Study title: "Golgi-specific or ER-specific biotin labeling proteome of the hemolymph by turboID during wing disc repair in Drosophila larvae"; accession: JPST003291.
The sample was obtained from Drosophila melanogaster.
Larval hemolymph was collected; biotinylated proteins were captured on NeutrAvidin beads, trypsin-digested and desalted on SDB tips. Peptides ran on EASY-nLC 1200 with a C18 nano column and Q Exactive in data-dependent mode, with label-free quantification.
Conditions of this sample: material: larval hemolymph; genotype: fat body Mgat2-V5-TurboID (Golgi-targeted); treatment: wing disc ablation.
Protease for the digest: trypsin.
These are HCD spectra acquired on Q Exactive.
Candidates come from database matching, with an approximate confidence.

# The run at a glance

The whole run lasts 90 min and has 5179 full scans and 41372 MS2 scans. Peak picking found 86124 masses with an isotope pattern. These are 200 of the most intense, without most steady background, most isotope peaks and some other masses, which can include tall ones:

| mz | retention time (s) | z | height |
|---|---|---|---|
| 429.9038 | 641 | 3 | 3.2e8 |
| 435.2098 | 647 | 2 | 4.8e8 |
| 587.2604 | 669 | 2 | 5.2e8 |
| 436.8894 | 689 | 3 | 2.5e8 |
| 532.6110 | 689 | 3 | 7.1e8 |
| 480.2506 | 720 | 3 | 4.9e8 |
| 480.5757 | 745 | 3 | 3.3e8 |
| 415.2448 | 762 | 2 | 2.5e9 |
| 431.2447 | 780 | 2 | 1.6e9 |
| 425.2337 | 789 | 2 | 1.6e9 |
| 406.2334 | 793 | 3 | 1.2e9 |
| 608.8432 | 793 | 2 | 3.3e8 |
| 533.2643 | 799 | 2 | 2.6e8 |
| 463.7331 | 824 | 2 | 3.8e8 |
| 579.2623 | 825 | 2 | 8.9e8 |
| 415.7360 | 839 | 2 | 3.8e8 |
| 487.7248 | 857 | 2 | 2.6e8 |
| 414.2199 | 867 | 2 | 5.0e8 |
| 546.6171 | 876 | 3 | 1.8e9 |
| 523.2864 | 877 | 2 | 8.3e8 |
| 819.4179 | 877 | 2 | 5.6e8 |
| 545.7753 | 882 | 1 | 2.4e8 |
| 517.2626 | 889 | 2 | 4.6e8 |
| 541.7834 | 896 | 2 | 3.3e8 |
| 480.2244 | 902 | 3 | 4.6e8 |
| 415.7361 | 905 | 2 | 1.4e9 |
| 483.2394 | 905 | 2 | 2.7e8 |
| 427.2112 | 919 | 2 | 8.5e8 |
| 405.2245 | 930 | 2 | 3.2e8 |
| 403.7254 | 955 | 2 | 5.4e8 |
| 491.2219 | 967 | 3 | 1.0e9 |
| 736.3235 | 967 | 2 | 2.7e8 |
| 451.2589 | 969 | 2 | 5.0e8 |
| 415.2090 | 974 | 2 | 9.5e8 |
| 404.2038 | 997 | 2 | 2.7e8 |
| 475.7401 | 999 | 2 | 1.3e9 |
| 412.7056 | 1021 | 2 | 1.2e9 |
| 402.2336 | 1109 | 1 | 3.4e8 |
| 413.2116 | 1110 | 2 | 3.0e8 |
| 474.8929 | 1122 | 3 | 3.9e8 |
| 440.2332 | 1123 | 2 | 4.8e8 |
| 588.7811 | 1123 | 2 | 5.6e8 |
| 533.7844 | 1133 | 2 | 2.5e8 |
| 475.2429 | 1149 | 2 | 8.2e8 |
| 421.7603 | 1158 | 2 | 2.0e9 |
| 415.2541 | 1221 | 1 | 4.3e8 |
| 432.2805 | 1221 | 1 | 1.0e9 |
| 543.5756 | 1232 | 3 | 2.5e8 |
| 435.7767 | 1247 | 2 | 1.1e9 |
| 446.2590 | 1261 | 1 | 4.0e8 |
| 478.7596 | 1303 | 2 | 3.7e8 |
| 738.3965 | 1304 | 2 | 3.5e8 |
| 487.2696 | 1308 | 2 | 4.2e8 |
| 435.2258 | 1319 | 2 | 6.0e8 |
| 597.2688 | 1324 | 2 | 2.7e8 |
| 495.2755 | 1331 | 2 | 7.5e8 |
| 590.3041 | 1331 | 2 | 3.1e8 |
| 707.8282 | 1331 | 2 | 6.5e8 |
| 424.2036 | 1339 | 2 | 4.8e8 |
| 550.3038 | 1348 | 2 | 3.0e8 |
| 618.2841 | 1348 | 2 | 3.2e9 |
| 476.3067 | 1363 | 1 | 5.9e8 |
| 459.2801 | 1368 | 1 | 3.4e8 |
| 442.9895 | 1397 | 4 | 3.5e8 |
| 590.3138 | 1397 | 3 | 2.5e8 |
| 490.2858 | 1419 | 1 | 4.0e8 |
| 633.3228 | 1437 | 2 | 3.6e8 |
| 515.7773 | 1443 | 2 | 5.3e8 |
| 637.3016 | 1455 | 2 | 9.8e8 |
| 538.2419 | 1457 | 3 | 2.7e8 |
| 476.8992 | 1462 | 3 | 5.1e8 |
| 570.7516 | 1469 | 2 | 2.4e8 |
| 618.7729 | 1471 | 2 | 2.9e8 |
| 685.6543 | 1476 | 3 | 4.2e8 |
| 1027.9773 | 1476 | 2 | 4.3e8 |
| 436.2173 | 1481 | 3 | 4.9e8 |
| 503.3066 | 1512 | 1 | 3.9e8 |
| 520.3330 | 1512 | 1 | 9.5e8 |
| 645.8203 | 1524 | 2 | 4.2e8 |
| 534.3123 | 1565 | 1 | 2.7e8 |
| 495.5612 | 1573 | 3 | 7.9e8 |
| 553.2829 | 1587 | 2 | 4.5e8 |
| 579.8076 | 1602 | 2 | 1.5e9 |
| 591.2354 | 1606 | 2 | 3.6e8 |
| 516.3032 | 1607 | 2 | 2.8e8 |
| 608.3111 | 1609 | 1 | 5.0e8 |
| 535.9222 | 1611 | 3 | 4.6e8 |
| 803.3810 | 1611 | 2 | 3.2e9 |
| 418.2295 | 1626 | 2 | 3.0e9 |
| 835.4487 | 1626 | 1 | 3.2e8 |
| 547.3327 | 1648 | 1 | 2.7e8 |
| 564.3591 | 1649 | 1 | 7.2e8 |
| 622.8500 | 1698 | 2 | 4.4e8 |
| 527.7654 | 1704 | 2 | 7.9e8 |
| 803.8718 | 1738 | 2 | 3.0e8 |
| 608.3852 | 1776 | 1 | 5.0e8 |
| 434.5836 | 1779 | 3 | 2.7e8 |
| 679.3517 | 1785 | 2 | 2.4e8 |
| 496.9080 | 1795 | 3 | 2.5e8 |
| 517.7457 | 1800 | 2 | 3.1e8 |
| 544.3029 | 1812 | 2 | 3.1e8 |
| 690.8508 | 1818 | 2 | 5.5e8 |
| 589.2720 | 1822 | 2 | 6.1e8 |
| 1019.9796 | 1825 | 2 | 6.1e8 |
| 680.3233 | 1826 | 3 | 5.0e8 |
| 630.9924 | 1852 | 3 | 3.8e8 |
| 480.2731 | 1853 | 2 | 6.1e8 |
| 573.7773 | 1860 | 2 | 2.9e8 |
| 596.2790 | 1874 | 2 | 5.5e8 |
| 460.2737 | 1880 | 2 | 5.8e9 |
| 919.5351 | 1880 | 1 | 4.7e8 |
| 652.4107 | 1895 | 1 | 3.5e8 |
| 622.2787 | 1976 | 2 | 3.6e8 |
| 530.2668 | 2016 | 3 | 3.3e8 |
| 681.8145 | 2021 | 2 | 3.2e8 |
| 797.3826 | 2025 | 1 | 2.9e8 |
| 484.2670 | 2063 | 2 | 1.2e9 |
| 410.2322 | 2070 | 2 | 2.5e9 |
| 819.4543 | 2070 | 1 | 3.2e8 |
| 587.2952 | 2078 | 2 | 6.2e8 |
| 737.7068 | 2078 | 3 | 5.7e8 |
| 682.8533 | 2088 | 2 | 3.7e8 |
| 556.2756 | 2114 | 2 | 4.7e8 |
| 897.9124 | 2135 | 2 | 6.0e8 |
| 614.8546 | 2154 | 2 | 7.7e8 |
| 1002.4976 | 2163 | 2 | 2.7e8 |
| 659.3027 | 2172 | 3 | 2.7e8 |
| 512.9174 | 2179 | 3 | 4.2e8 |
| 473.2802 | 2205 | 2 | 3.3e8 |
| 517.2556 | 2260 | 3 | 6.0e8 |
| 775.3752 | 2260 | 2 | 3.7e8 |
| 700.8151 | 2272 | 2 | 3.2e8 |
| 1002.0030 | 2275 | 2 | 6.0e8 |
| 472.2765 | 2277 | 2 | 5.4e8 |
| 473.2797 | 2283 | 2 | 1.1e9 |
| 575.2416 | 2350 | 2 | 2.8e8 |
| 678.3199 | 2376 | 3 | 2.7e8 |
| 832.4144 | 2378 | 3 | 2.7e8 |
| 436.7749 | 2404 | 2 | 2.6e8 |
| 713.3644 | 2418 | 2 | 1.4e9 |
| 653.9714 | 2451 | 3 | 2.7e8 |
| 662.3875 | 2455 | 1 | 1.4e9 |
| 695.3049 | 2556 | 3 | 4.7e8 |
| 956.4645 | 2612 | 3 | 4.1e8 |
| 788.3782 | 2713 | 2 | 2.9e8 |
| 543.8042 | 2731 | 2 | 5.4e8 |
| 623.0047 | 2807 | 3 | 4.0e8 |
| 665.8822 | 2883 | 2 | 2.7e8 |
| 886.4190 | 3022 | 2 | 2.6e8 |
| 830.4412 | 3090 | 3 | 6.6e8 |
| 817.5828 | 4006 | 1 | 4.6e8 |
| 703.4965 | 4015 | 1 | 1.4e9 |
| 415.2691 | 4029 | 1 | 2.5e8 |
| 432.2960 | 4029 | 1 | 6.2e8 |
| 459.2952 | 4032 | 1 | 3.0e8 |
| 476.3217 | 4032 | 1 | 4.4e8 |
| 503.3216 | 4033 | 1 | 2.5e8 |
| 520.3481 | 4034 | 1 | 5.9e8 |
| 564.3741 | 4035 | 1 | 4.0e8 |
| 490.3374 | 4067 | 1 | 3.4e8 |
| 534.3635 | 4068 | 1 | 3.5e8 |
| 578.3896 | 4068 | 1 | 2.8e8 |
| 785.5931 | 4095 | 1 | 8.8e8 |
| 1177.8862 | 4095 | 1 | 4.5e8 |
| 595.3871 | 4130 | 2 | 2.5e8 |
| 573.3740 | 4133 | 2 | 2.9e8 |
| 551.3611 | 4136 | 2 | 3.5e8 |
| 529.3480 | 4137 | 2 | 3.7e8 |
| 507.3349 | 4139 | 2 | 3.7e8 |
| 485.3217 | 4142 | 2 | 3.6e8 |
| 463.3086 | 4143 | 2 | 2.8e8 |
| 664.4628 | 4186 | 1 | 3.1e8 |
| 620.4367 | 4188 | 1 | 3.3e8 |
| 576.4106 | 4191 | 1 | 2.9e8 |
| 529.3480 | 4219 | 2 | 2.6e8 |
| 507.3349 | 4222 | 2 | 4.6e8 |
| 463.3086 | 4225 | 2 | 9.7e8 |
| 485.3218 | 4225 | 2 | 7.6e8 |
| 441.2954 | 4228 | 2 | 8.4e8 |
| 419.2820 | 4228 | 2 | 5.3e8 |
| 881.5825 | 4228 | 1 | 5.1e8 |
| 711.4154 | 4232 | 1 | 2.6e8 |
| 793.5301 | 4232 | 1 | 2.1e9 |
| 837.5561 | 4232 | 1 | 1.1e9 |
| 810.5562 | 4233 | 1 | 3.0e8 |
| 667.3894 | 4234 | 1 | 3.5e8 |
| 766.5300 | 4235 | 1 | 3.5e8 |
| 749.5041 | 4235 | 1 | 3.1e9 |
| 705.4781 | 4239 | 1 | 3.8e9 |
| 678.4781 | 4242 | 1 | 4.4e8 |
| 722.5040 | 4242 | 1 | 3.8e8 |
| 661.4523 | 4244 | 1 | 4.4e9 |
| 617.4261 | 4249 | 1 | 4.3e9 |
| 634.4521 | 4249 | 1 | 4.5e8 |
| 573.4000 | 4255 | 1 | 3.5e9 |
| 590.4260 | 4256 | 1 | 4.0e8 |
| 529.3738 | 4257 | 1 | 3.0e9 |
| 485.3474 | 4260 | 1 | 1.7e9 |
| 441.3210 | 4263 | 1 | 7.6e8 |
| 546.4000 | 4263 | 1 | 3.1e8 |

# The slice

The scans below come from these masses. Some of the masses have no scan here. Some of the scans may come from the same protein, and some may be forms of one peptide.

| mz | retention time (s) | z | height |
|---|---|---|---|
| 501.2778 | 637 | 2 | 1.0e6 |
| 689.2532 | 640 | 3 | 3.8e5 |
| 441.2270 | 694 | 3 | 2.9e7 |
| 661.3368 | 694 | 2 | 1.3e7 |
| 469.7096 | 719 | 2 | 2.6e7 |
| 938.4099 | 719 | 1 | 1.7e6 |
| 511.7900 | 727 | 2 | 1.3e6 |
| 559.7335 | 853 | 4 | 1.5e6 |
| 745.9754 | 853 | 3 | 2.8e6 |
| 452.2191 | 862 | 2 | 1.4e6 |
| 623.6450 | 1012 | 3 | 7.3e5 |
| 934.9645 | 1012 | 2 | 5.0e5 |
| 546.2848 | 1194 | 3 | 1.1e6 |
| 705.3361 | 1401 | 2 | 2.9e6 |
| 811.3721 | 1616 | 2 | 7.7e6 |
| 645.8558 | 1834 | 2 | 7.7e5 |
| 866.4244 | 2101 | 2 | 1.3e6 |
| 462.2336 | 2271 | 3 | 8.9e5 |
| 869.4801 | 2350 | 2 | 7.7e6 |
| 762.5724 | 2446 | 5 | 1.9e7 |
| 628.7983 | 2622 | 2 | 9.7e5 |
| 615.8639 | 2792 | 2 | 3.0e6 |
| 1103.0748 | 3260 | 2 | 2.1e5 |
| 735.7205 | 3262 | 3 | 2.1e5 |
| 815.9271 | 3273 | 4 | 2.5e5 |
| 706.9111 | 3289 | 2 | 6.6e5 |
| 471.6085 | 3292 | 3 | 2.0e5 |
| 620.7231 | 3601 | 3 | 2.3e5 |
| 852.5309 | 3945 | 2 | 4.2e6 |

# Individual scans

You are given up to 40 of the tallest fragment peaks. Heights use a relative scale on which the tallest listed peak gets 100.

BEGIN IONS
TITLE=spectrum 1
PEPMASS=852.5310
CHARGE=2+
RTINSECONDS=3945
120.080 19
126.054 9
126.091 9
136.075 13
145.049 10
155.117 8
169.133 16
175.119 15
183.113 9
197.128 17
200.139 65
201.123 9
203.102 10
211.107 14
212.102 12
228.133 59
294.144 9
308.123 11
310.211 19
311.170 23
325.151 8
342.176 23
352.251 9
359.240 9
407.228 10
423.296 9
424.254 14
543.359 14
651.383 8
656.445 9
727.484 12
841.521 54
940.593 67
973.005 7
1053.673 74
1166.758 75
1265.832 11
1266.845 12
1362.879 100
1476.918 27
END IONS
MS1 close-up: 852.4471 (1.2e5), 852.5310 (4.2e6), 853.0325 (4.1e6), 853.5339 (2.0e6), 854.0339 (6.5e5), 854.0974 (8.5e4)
First choice: NINPVLLVNALALAIR - confident, 99%
Fragment matches:
175.119 y1 +R
359.240 y3 +AI
543.359 y5 +AL
656.445 y6 +L
727.484 y7 +A
841.521 y8 +N
940.593 y9 +V
1053.673 y10 +L
1166.758 y11 +L
1265.832 y12 +V
1362.879 y13 +P
1476.918 y14 +N
228.133 b2 +NI
342.176 b3 +N
651.383 b6 +PVL
211.107 b2-NH3
325.151 b3-NH3
200.139 a2
169.133 int. PV-CO
197.128 int. PV
212.102 int. NP
310.211 int. PVL
311.170 int. NPV
423.296 int. PVLL
424.254 int. INPV
1266.845 y12 isotope

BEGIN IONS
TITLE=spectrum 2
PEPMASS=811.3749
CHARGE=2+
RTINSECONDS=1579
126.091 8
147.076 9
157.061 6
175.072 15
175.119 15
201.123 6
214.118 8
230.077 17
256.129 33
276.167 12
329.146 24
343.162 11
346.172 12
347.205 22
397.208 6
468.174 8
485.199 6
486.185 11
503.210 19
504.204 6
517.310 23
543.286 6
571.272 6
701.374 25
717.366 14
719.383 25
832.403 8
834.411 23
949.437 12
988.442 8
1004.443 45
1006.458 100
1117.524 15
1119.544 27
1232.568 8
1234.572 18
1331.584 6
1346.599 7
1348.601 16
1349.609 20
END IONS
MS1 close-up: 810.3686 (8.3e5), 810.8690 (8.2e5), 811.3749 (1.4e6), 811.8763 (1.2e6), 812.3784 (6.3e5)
First choice: no peptide assigned

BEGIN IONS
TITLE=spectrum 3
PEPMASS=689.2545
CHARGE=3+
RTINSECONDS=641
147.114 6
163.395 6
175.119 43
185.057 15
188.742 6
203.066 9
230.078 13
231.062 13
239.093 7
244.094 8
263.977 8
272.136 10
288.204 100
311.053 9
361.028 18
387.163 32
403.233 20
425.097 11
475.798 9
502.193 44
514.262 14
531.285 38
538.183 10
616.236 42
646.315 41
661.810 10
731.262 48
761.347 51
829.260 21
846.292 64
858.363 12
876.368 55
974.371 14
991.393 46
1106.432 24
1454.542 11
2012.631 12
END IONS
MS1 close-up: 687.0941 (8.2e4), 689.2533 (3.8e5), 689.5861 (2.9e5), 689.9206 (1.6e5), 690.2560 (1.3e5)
First choice: RDDDNDDNDDDDDQDIR - confident, 99%
Fragment matches:
175.119 y1 +R
288.204 y2 +I
403.233 y3 +D
531.285 y4 +Q
646.315 y5 +D
761.347 y6 +D
876.368 y7 +D
991.393 y8 +D
1106.432 y9 +D
272.136 b2 +RD
387.163 b3 +D
502.193 b4 +D
616.236 b5 +N
731.262 b6 +D
846.292 b7 +D
538.183 b9++ +ND
514.262 y4-NH3
858.363 y7-H2O
974.371 y8-NH3
829.260 b7-NH3
203.066 int. DD-CO
230.078 int. DN
231.062 int. DD
244.094 int. DQ

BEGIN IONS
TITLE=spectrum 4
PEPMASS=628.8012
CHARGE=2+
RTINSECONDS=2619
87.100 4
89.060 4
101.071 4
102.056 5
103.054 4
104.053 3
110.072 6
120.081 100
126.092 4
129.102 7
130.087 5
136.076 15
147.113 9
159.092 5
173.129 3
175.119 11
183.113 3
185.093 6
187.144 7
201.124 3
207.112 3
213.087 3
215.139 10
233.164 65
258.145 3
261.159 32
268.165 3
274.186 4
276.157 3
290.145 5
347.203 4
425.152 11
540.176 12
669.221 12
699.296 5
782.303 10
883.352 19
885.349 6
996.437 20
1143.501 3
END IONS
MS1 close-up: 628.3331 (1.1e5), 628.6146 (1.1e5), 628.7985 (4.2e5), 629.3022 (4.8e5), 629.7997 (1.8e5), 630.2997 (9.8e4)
First choice: LFLTLEDC[+45.9877]EK - fairly confident, 90%
Fragment matches:
147.113 y1 +K
276.157 y2 +E
425.152 y3 +C[+45.9877]
540.176 y4 +D
669.221 y5 +E
782.303 y6 +L
883.352 y7 +T
996.437 y8 +L
1143.501 y9 +F
261.159 b2 +LF
129.102 y1-H2O
130.087 y1-NH3
258.145 y2-H2O
233.164 a2
187.144 int. LT-CO
215.139 int. LT
102.056 imm E
120.081 imm F

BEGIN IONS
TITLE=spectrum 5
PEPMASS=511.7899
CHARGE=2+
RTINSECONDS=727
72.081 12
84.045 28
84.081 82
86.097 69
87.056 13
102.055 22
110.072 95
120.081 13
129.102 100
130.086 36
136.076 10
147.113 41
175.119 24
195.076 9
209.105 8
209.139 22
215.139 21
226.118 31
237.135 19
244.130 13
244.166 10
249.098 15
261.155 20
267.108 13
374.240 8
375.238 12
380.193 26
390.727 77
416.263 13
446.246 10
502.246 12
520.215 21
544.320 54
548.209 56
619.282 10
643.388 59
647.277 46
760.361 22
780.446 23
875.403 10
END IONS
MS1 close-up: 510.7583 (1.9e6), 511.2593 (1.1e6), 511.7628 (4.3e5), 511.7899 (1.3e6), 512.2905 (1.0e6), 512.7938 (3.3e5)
First choice: LEHVQQLR - confident, 99%
Fragment matches:
175.119 y1 +R
416.263 y3 +QL
544.320 y4 +Q
643.388 y5 +V
780.446 y6 +H
390.727 y6++
380.193 b3 +LEH
446.246 y7-H2O++
215.139 a2
209.139 int. HV-CO
237.135 int. HV
249.098 int. EH-H2O
267.108 int. EH
72.081 imm V
84.045 imm E-H2O
86.097 imm L/I
102.055 imm E
110.072 imm H

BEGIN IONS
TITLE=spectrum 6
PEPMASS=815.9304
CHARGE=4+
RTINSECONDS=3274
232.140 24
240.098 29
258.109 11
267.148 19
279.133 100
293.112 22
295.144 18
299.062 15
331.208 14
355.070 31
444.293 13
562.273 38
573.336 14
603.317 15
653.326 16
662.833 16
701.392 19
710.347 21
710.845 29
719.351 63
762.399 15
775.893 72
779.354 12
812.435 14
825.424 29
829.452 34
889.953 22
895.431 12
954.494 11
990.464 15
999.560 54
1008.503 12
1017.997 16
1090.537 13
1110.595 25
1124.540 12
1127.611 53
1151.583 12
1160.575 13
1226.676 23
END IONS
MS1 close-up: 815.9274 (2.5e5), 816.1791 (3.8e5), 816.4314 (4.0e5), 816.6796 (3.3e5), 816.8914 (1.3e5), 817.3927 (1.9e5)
First choice: TRIEEHELDLSNLVEQQVQGIQQEIVGR - confident, 99%
Fragment matches:
232.140 y2 +GR
331.208 y3 +V
444.293 y4 +I
573.336 y5 +E
701.392 y6 +Q
829.452 y7 +Q
999.560 y9 +GI
1127.611 y10 +Q
1226.676 y11 +V
895.431 b7
1008.503 b8 +L
562.273 b9++ +D
719.351 b12++ +LSN
775.893 b13++ +L
825.424 b14++ +V
889.953 b15++ +E
1017.997 b17++ +QQ
812.435 y7-NH3
1110.595 y10-NH3
653.326 b11-H2O++
710.347 b12-H2O++
710.845 b12-NH3++
1151.583 b20-NH3++
240.098 int. EQ-H2O
258.109 int. EQ

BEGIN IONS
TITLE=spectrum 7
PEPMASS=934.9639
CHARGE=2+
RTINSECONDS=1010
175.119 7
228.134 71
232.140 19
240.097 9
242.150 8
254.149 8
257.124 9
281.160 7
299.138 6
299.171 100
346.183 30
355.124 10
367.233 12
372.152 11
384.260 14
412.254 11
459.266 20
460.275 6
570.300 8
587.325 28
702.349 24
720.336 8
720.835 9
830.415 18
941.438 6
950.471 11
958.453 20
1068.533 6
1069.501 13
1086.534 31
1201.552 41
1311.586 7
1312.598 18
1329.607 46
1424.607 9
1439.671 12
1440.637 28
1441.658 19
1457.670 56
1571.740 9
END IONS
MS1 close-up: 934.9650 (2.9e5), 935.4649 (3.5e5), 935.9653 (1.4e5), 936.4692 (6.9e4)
First choice: LNAIQQDQQQDQLNGR - confident, 99%
Fragment matches:
175.119 y1 +R
232.140 y2 +G
346.183 y3 +N
459.266 y4 +L
587.325 y5 +Q
702.349 y6 +D
830.415 y7 +Q
1086.534 y9 +QQ
1201.552 y10 +D
1329.607 y11 +Q
1457.670 y12 +Q
228.134 b2 +LN
299.171 b3 +A
412.254 b4 +I
570.300 y5-NH3
941.438 y8-NH3
1069.501 y9-NH3
1439.671 y12-H2O
1440.637 y12-NH3
720.336 y12-H2O++
281.160 b3-H2O
384.260 a4
242.150 int. IQ
257.124 int. QQ
372.152 int. QQD
720.835 y12-H2O++ isotope

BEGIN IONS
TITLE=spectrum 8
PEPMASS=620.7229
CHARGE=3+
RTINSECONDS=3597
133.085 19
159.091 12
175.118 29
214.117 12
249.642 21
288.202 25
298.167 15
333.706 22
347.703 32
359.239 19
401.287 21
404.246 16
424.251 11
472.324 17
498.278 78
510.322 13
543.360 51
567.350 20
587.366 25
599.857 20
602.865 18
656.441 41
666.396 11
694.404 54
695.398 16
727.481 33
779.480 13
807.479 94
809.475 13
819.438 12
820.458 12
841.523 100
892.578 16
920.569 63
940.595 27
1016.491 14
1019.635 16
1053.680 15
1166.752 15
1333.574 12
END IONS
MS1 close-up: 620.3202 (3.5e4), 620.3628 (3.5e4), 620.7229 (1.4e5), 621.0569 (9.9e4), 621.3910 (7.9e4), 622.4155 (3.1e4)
Relative to scan 1, this peptide measures about 156.10 Da heavier. Shared peaks include scan 1's y3, y5, y6, y7, y8, y9, y10 and y11. Shifted by that mass: that scan's b3 to 498.278 (b4 here), b6 to 807.479 (b7 here).
First choice: RNINPVLLVNALALAIR - confident, 99%
Fragment matches:
175.118 y1 +R
288.202 y2 +I
359.239 y3 +A
472.324 y4 +L
543.360 y5 +A
656.441 y6 +L
727.481 y7 +A
841.523 y8 +N
940.595 y9 +V
1053.680 y10 +L
1166.752 y11 +L
498.278 b4
249.642 b4++
298.167 b5++ +P
694.404 b6 +V
347.703 b6++
807.479 b7 +L
404.246 b7++
920.569 b8 +L
1019.635 b9 +V
510.322 b9++
567.350 b10++ +N
602.865 b11++ +A
214.117 int. VN

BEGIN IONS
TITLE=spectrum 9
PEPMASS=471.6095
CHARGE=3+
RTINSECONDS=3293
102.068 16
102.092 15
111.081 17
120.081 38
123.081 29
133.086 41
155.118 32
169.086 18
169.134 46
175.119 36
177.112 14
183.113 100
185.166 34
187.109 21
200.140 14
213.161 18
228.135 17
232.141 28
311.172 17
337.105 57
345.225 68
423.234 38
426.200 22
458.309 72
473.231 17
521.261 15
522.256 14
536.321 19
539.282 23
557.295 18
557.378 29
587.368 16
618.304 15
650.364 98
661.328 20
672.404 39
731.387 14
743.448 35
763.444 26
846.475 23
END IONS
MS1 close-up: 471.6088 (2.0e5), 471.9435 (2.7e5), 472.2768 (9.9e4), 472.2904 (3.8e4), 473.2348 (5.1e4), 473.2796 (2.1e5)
First choice: QVESLIADVLLGR - confident, 99%
Fragment matches:
175.119 y1 +R
232.141 y2 +G
345.225 y3 +L
458.309 y4 +L
557.378 y5 +V
672.404 y6 +D
743.448 y7 +A
228.135 b2 +QV
557.295 b5 +ESL
426.200 b4-H2O
539.282 b5-H2O
200.140 a2

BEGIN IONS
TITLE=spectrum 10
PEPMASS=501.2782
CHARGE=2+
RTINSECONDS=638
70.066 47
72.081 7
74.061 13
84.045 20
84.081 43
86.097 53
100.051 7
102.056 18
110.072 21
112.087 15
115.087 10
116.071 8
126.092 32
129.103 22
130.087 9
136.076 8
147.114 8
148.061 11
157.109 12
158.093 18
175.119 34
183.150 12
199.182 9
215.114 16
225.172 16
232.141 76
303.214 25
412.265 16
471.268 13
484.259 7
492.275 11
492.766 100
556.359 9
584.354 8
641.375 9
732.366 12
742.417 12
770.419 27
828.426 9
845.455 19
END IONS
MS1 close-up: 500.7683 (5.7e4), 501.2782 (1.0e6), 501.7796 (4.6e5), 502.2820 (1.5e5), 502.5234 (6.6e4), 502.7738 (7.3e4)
First choice: RINSIGEGR - confident, 99%
Fragment matches:
175.119 y1 +R
232.141 y2 +G
732.366 y7
845.455 y8 +I
471.268 b4
584.354 b5 +I
641.375 b6 +G
770.419 b7 +E
157.109 y1-H2O
158.093 y1-NH3
215.114 y2-NH3
828.426 y8-NH3
556.359 a5
742.417 a7
492.275 precursor-H2O++
492.766 precursor-NH3++
84.045 imm E-H2O
86.097 imm L/I
102.056 imm E
112.087 imm R-NH3

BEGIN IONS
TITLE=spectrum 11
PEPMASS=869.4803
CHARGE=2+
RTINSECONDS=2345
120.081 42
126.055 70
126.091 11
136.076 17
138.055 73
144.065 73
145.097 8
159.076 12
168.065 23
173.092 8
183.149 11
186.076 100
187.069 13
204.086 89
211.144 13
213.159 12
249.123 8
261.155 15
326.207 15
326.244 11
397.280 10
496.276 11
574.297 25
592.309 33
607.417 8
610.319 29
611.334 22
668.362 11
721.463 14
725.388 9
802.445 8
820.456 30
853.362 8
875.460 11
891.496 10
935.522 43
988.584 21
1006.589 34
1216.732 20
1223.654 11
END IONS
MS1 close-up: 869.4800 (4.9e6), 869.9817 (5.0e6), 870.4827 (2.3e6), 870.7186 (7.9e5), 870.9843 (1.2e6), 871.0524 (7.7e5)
First choice: unassigned

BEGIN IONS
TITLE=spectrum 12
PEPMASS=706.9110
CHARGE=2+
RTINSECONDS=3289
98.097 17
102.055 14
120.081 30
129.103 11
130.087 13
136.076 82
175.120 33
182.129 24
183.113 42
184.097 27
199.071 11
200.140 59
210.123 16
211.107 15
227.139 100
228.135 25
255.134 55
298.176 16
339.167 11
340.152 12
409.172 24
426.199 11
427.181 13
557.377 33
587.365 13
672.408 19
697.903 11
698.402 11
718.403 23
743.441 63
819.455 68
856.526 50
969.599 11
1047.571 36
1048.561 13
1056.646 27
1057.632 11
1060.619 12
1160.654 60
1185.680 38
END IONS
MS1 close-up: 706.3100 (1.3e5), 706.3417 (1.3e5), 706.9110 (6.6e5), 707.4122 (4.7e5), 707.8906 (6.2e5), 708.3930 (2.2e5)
The same neutral mass as scan 9, at another charge and at about the same time. Recurring here: scan 9's b2, y1, y5, y6 and y7.
First choice: QVESLIADVLLGR - confident, 99%
Fragment matches:
175.120 y1 +R
557.377 y5
672.408 y6 +D
743.441 y7 +A
856.526 y8 +I
969.599 y9 +L
1056.646 y10 +S
1185.680 y11 +E
228.135 b2 +QV
210.123 b2-H2O
211.107 b2-NH3
339.167 b3-H2O
340.152 b3-NH3
426.199 b4-H2O
427.181 b4-NH3
200.140 a2
697.903 precursor-H2O++
698.402 precursor-NH3++
102.055 imm E

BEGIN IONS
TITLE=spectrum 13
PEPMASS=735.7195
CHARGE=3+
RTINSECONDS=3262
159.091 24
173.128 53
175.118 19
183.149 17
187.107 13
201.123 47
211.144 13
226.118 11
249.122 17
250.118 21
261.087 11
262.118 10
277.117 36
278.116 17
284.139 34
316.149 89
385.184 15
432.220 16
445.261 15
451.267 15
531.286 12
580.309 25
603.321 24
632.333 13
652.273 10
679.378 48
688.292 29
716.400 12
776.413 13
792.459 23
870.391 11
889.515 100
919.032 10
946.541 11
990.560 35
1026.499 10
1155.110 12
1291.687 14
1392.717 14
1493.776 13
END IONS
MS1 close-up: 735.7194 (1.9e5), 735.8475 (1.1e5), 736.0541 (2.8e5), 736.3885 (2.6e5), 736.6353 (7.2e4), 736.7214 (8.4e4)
First choice: SIDIPWTTSDVTPLVEIYR - confident, 99%
Fragment matches:
175.118 y1 +R
451.267 y3 +IY
580.309 y4 +E
679.378 y5 +V
792.459 y6 +L
889.515 y7 +P
445.261 y7++
990.560 y8 +T
1291.687 y11 +SDV
1392.717 y12 +T
1493.776 y13 +T
201.123 b2 +SI
316.149 b3 +D
173.128 a2
183.149 int. IP-CO
211.144 int. IP
284.139 int. PW
385.184 int. PWT
688.292 int. PWTTSD
159.091 imm W

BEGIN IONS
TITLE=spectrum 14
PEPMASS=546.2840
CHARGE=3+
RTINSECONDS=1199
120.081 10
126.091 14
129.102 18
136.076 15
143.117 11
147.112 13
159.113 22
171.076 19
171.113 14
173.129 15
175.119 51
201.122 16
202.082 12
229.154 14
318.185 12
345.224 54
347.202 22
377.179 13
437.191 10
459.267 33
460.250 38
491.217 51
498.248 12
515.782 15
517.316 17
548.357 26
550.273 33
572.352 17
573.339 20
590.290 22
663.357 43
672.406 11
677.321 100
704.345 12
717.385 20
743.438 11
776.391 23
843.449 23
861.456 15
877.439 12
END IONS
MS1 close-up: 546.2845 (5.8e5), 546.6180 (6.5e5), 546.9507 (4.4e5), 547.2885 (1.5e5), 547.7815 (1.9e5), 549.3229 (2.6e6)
First choice: IGGAHNLPTVSVNSDR - confident, 99%
Fragment matches:
175.119 y1 +R
377.179 y3 +SD
491.217 y4 +N
590.290 y5 +V
677.321 y6 +S
776.391 y7 +V
877.439 y8 +T
171.113 b2 +IG
550.273 b6
663.357 b7 +L
861.456 b9 +PT
843.449 b9-H2O
143.117 a2
173.129 int. TV-CO
201.122 int. TV
202.082 int. NS

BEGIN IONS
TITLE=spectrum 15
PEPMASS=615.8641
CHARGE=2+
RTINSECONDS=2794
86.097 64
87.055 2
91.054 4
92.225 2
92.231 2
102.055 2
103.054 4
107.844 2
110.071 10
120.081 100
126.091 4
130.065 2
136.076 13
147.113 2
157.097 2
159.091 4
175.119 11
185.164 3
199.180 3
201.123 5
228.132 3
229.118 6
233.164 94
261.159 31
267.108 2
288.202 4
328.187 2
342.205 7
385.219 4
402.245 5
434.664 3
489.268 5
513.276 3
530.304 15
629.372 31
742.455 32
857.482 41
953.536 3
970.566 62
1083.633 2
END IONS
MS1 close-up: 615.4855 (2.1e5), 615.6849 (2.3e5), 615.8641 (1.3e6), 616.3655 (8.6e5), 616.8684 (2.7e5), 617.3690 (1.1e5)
First choice: FILDIVQNIR - confident, 99%
Fragment matches:
175.119 y1 +R
288.202 y2 +I
402.245 y3 +N
530.304 y4 +Q
629.372 y5 +V
742.455 y6 +I
857.482 y7 +D
970.566 y8 +L
261.159 b2 +FI
489.268 b4 +LD
385.219 y3-NH3
513.276 y4-NH3
953.536 y8-NH3
233.164 a2
201.123 int. LD-CO
228.132 int. VQ
229.118 int. LD
328.187 int. DIV
86.097 imm L/I
87.055 imm N
120.081 imm F

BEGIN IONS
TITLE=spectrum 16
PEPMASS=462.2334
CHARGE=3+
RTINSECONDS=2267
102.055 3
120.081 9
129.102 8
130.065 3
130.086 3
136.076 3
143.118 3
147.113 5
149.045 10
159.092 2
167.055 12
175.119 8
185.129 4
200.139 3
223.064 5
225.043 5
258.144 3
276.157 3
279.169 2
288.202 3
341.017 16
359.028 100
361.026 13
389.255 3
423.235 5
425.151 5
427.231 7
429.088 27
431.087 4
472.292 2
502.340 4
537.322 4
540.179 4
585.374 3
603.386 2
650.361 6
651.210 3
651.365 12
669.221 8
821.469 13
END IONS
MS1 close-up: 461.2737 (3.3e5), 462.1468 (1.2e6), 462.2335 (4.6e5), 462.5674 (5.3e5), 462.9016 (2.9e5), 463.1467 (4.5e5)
Compared with scan 4, this peptide measures about 128.09 Da heavier. Recurring here: that scan's y1, y2, y3, y4 and y5. Shifted by that mass: scan 4's b2 to 389.255 (b3 here).
First choice: KLFLTLEDC[+45.9877]EK - fairly confident, 90%
Fragment matches:
147.113 y1 +K
276.157 y2 +E
425.151 y3 +C[+45.9877]
540.179 y4 +D
669.221 y5 +E
389.255 b3 +KLF
502.340 b4 +L
603.386 b5 +T
129.102 y1-H2O
130.086 y1-NH3
258.144 y2-H2O
651.210 y5-H2O
585.374 b5-H2O
102.055 imm E
120.081 imm F

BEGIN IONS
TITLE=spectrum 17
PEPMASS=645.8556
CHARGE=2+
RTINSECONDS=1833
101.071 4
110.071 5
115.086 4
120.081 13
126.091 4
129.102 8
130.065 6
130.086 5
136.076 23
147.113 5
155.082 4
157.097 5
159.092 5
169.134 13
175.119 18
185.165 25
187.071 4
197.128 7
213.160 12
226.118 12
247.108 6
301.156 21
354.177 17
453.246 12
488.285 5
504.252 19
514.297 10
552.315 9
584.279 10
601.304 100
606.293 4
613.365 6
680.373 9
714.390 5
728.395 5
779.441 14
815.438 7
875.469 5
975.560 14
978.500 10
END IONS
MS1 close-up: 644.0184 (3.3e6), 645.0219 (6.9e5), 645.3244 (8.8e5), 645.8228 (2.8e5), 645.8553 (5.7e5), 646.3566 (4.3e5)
First choice: LSDPVVQYTLR - confident, 99%
Fragment matches:
175.119 y1 +R
552.315 y4 +YTL
680.373 y5 +Q
779.441 y6 +V
975.560 y8 +PV
488.285 y8++
101.071 imm Q
136.076 imm Y

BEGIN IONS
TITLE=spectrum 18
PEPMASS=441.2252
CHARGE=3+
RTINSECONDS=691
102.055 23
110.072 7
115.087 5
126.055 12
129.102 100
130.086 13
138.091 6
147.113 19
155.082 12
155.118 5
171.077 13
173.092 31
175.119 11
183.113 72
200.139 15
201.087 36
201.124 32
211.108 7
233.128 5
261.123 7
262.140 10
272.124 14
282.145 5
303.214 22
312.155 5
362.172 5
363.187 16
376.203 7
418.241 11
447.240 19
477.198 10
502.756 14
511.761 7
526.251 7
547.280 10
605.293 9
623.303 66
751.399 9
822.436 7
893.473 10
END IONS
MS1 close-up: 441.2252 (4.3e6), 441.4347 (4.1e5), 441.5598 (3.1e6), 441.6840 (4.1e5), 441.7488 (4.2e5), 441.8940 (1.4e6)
First choice: EVAEAAKPYTDK - confident, 99%
Fragment matches:
147.113 y1 +K
262.140 y2 +D
363.187 y3 +T
526.251 y4 +Y
623.303 y5 +P
312.155 y5++
751.399 y6 +K
376.203 y6++
822.436 y7 +A
893.473 y8 +A
447.240 y8++
511.761 y9++ +E
547.280 y10++ +A
129.102 y1-H2O
130.086 y1-NH3
173.092 y3-H2O++
605.293 y5-H2O
502.756 y9-H2O++
211.108 b2-H2O
282.145 b3-H2O
102.055 a1
201.124 a2
200.139 int. AK
201.087 int. AE
233.128 int. PY-CO
261.123 int. PY
272.124 int. AEA
362.172 int. PYT
477.198 int. PYTD

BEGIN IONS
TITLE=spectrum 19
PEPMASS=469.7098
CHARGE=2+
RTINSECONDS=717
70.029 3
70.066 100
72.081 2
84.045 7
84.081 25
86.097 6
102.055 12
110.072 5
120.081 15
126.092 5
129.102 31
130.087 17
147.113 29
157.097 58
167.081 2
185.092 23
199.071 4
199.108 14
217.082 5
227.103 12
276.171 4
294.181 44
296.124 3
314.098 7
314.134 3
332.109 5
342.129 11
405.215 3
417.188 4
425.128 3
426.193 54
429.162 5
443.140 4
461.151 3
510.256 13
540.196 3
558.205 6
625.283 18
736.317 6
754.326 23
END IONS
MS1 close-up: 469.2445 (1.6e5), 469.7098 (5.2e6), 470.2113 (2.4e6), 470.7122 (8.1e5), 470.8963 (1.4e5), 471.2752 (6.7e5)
First choice: SPEDSEFK - confident, 99%
Fragment matches:
147.113 y1 +K
294.181 y2 +F
510.256 y4 +SE
625.283 y5 +D
754.326 y6 +E
426.193 y7++ +P
185.092 b2 +SP
314.134 b3 +E
429.162 b4 +D
129.102 y1-H2O
130.087 y1-NH3
276.171 y2-H2O
405.215 y3-H2O
736.317 y6-H2O
417.188 y7-H2O++
167.081 b2-H2O
296.124 b3-H2O
157.097 a2
199.071 int. SE-H2O
199.108 int. PE-CO
217.082 int. SE
227.103 int. PE
314.098 int. EDS-H2O
332.109 int. EDS
342.129 int. PED
461.151 int. EDSE
558.205 int. PEDSE
70.066 imm P
84.045 imm E-H2O
84.081 imm K-NH3
102.055 imm E
120.081 imm F

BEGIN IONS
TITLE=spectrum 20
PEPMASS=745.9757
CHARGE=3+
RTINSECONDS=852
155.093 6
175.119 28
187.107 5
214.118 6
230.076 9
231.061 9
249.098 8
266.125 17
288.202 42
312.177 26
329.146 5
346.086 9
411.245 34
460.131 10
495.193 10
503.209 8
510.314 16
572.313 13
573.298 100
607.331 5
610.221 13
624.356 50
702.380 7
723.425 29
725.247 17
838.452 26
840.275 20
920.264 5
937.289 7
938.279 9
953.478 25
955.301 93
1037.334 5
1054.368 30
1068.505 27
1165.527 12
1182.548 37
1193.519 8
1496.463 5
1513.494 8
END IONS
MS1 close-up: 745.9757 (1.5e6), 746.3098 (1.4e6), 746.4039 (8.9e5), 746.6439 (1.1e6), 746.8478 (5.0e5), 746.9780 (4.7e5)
First choice: HQNDDDDDVNDDDVNVVHR - confident, 99%
Fragment matches:
175.119 y1 +R
312.177 y2 +H
411.245 y3 +V
510.314 y4 +V
624.356 y5 +N
723.425 y6 +V
838.452 y7 +D
953.478 y8 +D
1068.505 y9 +D
1182.548 y10 +N
266.125 b2 +HQ
495.193 b4 +ND
610.221 b5 +D
725.247 b6 +D
840.275 b7 +D
955.301 b8 +D
1054.368 b9 +V
1513.494 b13
607.331 y5-NH3
1165.527 y10-NH3
249.098 b2-NH3
937.289 b8-H2O
938.279 b8-NH3
1037.334 b9-NH3
1496.463 b13-NH3
214.118 int. VN
230.076 int. ND
231.061 int. DD
329.146 int. DVN
346.086 int. DDD
460.131 int. NDDD

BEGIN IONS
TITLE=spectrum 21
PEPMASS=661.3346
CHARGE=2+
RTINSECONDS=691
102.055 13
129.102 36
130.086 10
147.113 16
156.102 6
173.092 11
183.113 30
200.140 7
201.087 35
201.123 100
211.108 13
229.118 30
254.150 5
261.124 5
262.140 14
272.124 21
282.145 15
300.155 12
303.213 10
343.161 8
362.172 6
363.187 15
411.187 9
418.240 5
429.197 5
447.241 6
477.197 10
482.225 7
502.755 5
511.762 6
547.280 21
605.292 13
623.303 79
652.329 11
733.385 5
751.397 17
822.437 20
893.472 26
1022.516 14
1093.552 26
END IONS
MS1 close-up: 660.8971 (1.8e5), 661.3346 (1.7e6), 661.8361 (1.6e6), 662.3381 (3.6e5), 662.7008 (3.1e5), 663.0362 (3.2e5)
Same neutral mass as scan 18, in a different charge state and at about the same time. Shared peaks include scan 18's y3, y5, y6, y7, y8, y8++, y9++ and y10++.
First choice: EVAEAAKPYTDK - confident, 99%
Fragment matches:
147.113 y1 +K
262.140 y2 +D
363.187 y3 +T
623.303 y5 +PY
751.397 y6 +K
822.437 y7 +A
893.472 y8 +A
447.241 y8++
1022.516 y9 +E
511.762 y9++
1093.552 y10 +A
547.280 y10++
229.118 b2 +EV
300.155 b3 +A
429.197 b4 +E
129.102 y1-H2O
130.086 y1-NH3
605.292 y5-H2O
733.385 y6-H2O
502.755 y9-H2O++
211.108 b2-H2O
282.145 b3-H2O
411.187 b4-H2O
482.225 b5-H2O
102.055 a1
201.123 a2
652.329 precursor-H2O++
173.092 int. AE-CO
200.140 int. AK
201.087 int. AE
261.124 int. PY
272.124 int. AEA
343.161 int. AEAA
362.172 int. PYT
477.197 int. PYTD

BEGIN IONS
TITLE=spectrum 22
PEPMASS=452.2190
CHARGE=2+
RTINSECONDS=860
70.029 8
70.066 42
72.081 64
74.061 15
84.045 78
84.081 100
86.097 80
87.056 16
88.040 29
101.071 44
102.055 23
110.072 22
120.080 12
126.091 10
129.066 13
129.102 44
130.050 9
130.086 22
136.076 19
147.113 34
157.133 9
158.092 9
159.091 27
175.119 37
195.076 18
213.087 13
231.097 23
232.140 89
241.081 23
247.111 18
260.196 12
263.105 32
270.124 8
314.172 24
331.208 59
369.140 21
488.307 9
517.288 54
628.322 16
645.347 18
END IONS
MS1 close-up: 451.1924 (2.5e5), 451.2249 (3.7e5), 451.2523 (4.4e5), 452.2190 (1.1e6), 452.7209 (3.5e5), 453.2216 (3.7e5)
First choice: EEQWVGR - confident, 99%
Fragment matches:
175.119 y1 +R
232.140 y2 +G
331.208 y3 +V
517.288 y4 +W
645.347 y5 +Q
158.092 y1-NH3
628.322 y5-NH3
241.081 b2-H2O
369.140 b3-H2O
102.055 a1
231.097 a2
72.081 imm V
84.045 imm E-H2O
101.071 imm Q
159.091 imm W

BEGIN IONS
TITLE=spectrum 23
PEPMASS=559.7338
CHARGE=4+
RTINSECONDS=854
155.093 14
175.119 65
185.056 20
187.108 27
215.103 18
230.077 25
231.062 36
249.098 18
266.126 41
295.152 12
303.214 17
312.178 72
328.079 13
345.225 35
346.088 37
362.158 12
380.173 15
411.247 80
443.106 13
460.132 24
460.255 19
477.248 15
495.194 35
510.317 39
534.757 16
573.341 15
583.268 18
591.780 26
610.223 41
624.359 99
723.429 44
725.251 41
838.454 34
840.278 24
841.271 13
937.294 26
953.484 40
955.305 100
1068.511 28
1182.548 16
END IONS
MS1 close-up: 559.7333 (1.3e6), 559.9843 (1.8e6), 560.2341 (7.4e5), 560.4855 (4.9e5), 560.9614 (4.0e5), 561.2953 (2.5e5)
The same neutral mass as scan 20, at another charge and at about the same time. The peaks in common include that scan's y3, y4, y5, y6, y7, y8, y9 and y10.
First choice: HQNDDDDDVNDDDVNVVHR - confident, 99%
Fragment matches:
175.119 y1 +R
312.178 y2 +H
411.247 y3 +V
510.317 y4 +V
624.359 y5 +N
723.429 y6 +V
838.454 y7 +D
953.484 y8 +D
477.248 y8++
1068.511 y9 +D
534.757 y9++
1182.548 y10 +N
591.780 y10++
266.126 b2 +HQ
380.173 b3 +N
495.194 b4 +D
610.223 b5 +D
725.251 b6 +D
840.278 b7 +D
955.305 b8 +D
295.152 y2-NH3
583.268 y10-NH3++
249.098 b2-NH3
362.158 b3-H2O
937.294 b8-H2O
187.108 int. DV-CO
215.103 int. DV
230.077 int. ND
231.062 int. DD
346.088 int. DDD
460.132 int. NDDD

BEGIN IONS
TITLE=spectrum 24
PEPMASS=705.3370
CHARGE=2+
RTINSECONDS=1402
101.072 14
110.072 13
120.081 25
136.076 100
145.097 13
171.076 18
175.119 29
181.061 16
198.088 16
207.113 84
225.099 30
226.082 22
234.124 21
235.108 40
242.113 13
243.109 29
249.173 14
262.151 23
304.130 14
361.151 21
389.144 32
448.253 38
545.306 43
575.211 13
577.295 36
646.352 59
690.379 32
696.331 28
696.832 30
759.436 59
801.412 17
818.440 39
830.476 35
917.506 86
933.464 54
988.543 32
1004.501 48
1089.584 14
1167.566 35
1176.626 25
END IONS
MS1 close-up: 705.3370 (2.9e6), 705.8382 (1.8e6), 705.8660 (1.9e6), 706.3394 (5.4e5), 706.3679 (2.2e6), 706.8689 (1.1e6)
First choice: QNYADQLESVSR - confident, 99%
Fragment matches:
175.119 y1 +R
262.151 y2 +S
448.253 y4 +SV
577.295 y5 +E
690.379 y6 +L
818.440 y7 +Q
933.464 y8 +D
1004.501 y9 +A
1167.566 y10 +Y
243.109 b2 +QN
801.412 y7-NH3
225.099 b2-H2O
226.082 b2-NH3
389.144 b3-NH3
575.211 b5-NH3
101.072 a1
696.331 precursor-H2O++
207.113 int. YA-CO
235.108 int. YA
136.076 imm Y
696.832 precursor-H2O++ isotope

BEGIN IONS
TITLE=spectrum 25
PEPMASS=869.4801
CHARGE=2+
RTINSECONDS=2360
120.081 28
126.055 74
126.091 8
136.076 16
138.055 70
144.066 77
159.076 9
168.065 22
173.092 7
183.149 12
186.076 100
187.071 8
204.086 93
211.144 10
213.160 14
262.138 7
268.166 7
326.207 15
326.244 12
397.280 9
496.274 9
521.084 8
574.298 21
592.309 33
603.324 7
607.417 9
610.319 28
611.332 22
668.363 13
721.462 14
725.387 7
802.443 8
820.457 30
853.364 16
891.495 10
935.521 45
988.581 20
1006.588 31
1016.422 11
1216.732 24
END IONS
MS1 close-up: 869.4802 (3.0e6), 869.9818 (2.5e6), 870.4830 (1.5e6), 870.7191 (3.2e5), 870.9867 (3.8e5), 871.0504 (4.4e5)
First choice: not identified

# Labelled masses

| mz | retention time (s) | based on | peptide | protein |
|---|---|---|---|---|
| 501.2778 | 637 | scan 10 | RINSIGEGR | Fbp1 |
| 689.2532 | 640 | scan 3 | RDDDNDDNDDDDDQDIR | Fbp1 |
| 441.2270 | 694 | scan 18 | EVAEAAKPYTDK | GEO08256p1 (Q9W306) |
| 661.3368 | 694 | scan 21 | EVAEAAKPYTDK | GEO08256p1 (Q9W306) |
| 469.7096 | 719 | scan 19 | SPEDSEFK | GEO08256p1 (Q9W306) |
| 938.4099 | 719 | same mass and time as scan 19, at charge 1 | SPEDSEFK | GEO08256p1 (Q9W306) |
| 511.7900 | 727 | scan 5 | LEHVQQLR | Fbp1 |
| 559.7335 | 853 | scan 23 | HQNDDDDDVNDDDVNVVHR | Fbp1 |
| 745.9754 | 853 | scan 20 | HQNDDDDDVNDDDVNVVHR | Fbp1 |
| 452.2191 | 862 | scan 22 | EEQWVGR | Fbp1 |
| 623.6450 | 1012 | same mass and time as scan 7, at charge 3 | LNAIQQDQQQDQLNGR | Fbp1 |
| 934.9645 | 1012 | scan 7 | LNAIQQDQQQDQLNGR | Fbp1 |
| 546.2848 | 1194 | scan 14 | IGGAHNLPTVSVNSDR | Fbp1 |
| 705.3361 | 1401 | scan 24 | QNYADQLESVSR | Fbp1 |
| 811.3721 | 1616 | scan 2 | unknown | - |
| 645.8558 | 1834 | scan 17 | LSDPVVQYTLR | Fbp1 |
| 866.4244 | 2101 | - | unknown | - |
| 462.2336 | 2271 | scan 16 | KLFLTLEDC[+45.9877]EK | GEO05129p1 (Q8SZI8) |
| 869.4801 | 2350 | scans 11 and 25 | unknown | - |
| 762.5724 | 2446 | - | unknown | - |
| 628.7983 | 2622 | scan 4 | LFLTLEDC[+45.9877]EK | GEO05129p1 (Q8SZI8) |
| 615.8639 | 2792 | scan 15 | FILDIVQNIR | Fbp1 |
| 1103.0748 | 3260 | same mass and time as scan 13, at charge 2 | SIDIPWTTSDVTPLVEIYR | Fbp1 |
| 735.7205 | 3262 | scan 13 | SIDIPWTTSDVTPLVEIYR | Fbp1 |
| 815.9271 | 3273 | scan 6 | TRIEEHELDLSNLVEQQVQGIQQEIVGR | Fbp1 |
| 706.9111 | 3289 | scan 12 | QVESLIADVLLGR | Fbp1 |
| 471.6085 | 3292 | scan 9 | QVESLIADVLLGR | Fbp1 |
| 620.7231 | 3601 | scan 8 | RNINPVLLVNALALAIR | Fbp1 |
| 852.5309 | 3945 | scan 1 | NINPVLLVNALALAIR | Fbp1 |

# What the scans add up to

- Scans 1, 3, 5, 6, 7, 8, 9, 10, 12, 13, 14, 15, 17, 20, 22, 23 and 24: 15 peptides of Fat-body protein 1 (Fbp1, Q04691). These scans cover residues 43-52, 106-113, 137-153, 295-301, 358-374, 391-406, 415-430, 482-493, 523-531, 577-595, 711-723, 754-764, 803-830 and 901-919 of its 1029 residues.
- Scans 4 and 16: 2 peptides of GEO05129p1 (BcDNA:HL03084, Q8SZI8). These scans cover residues 71-81 of its 102 residues.
- Scans 18, 19 and 21: 2 peptides of GEO08256p1 (CT27394, Q9W306). These scans cover residues 30-37 and 53-64 of its 121 residues.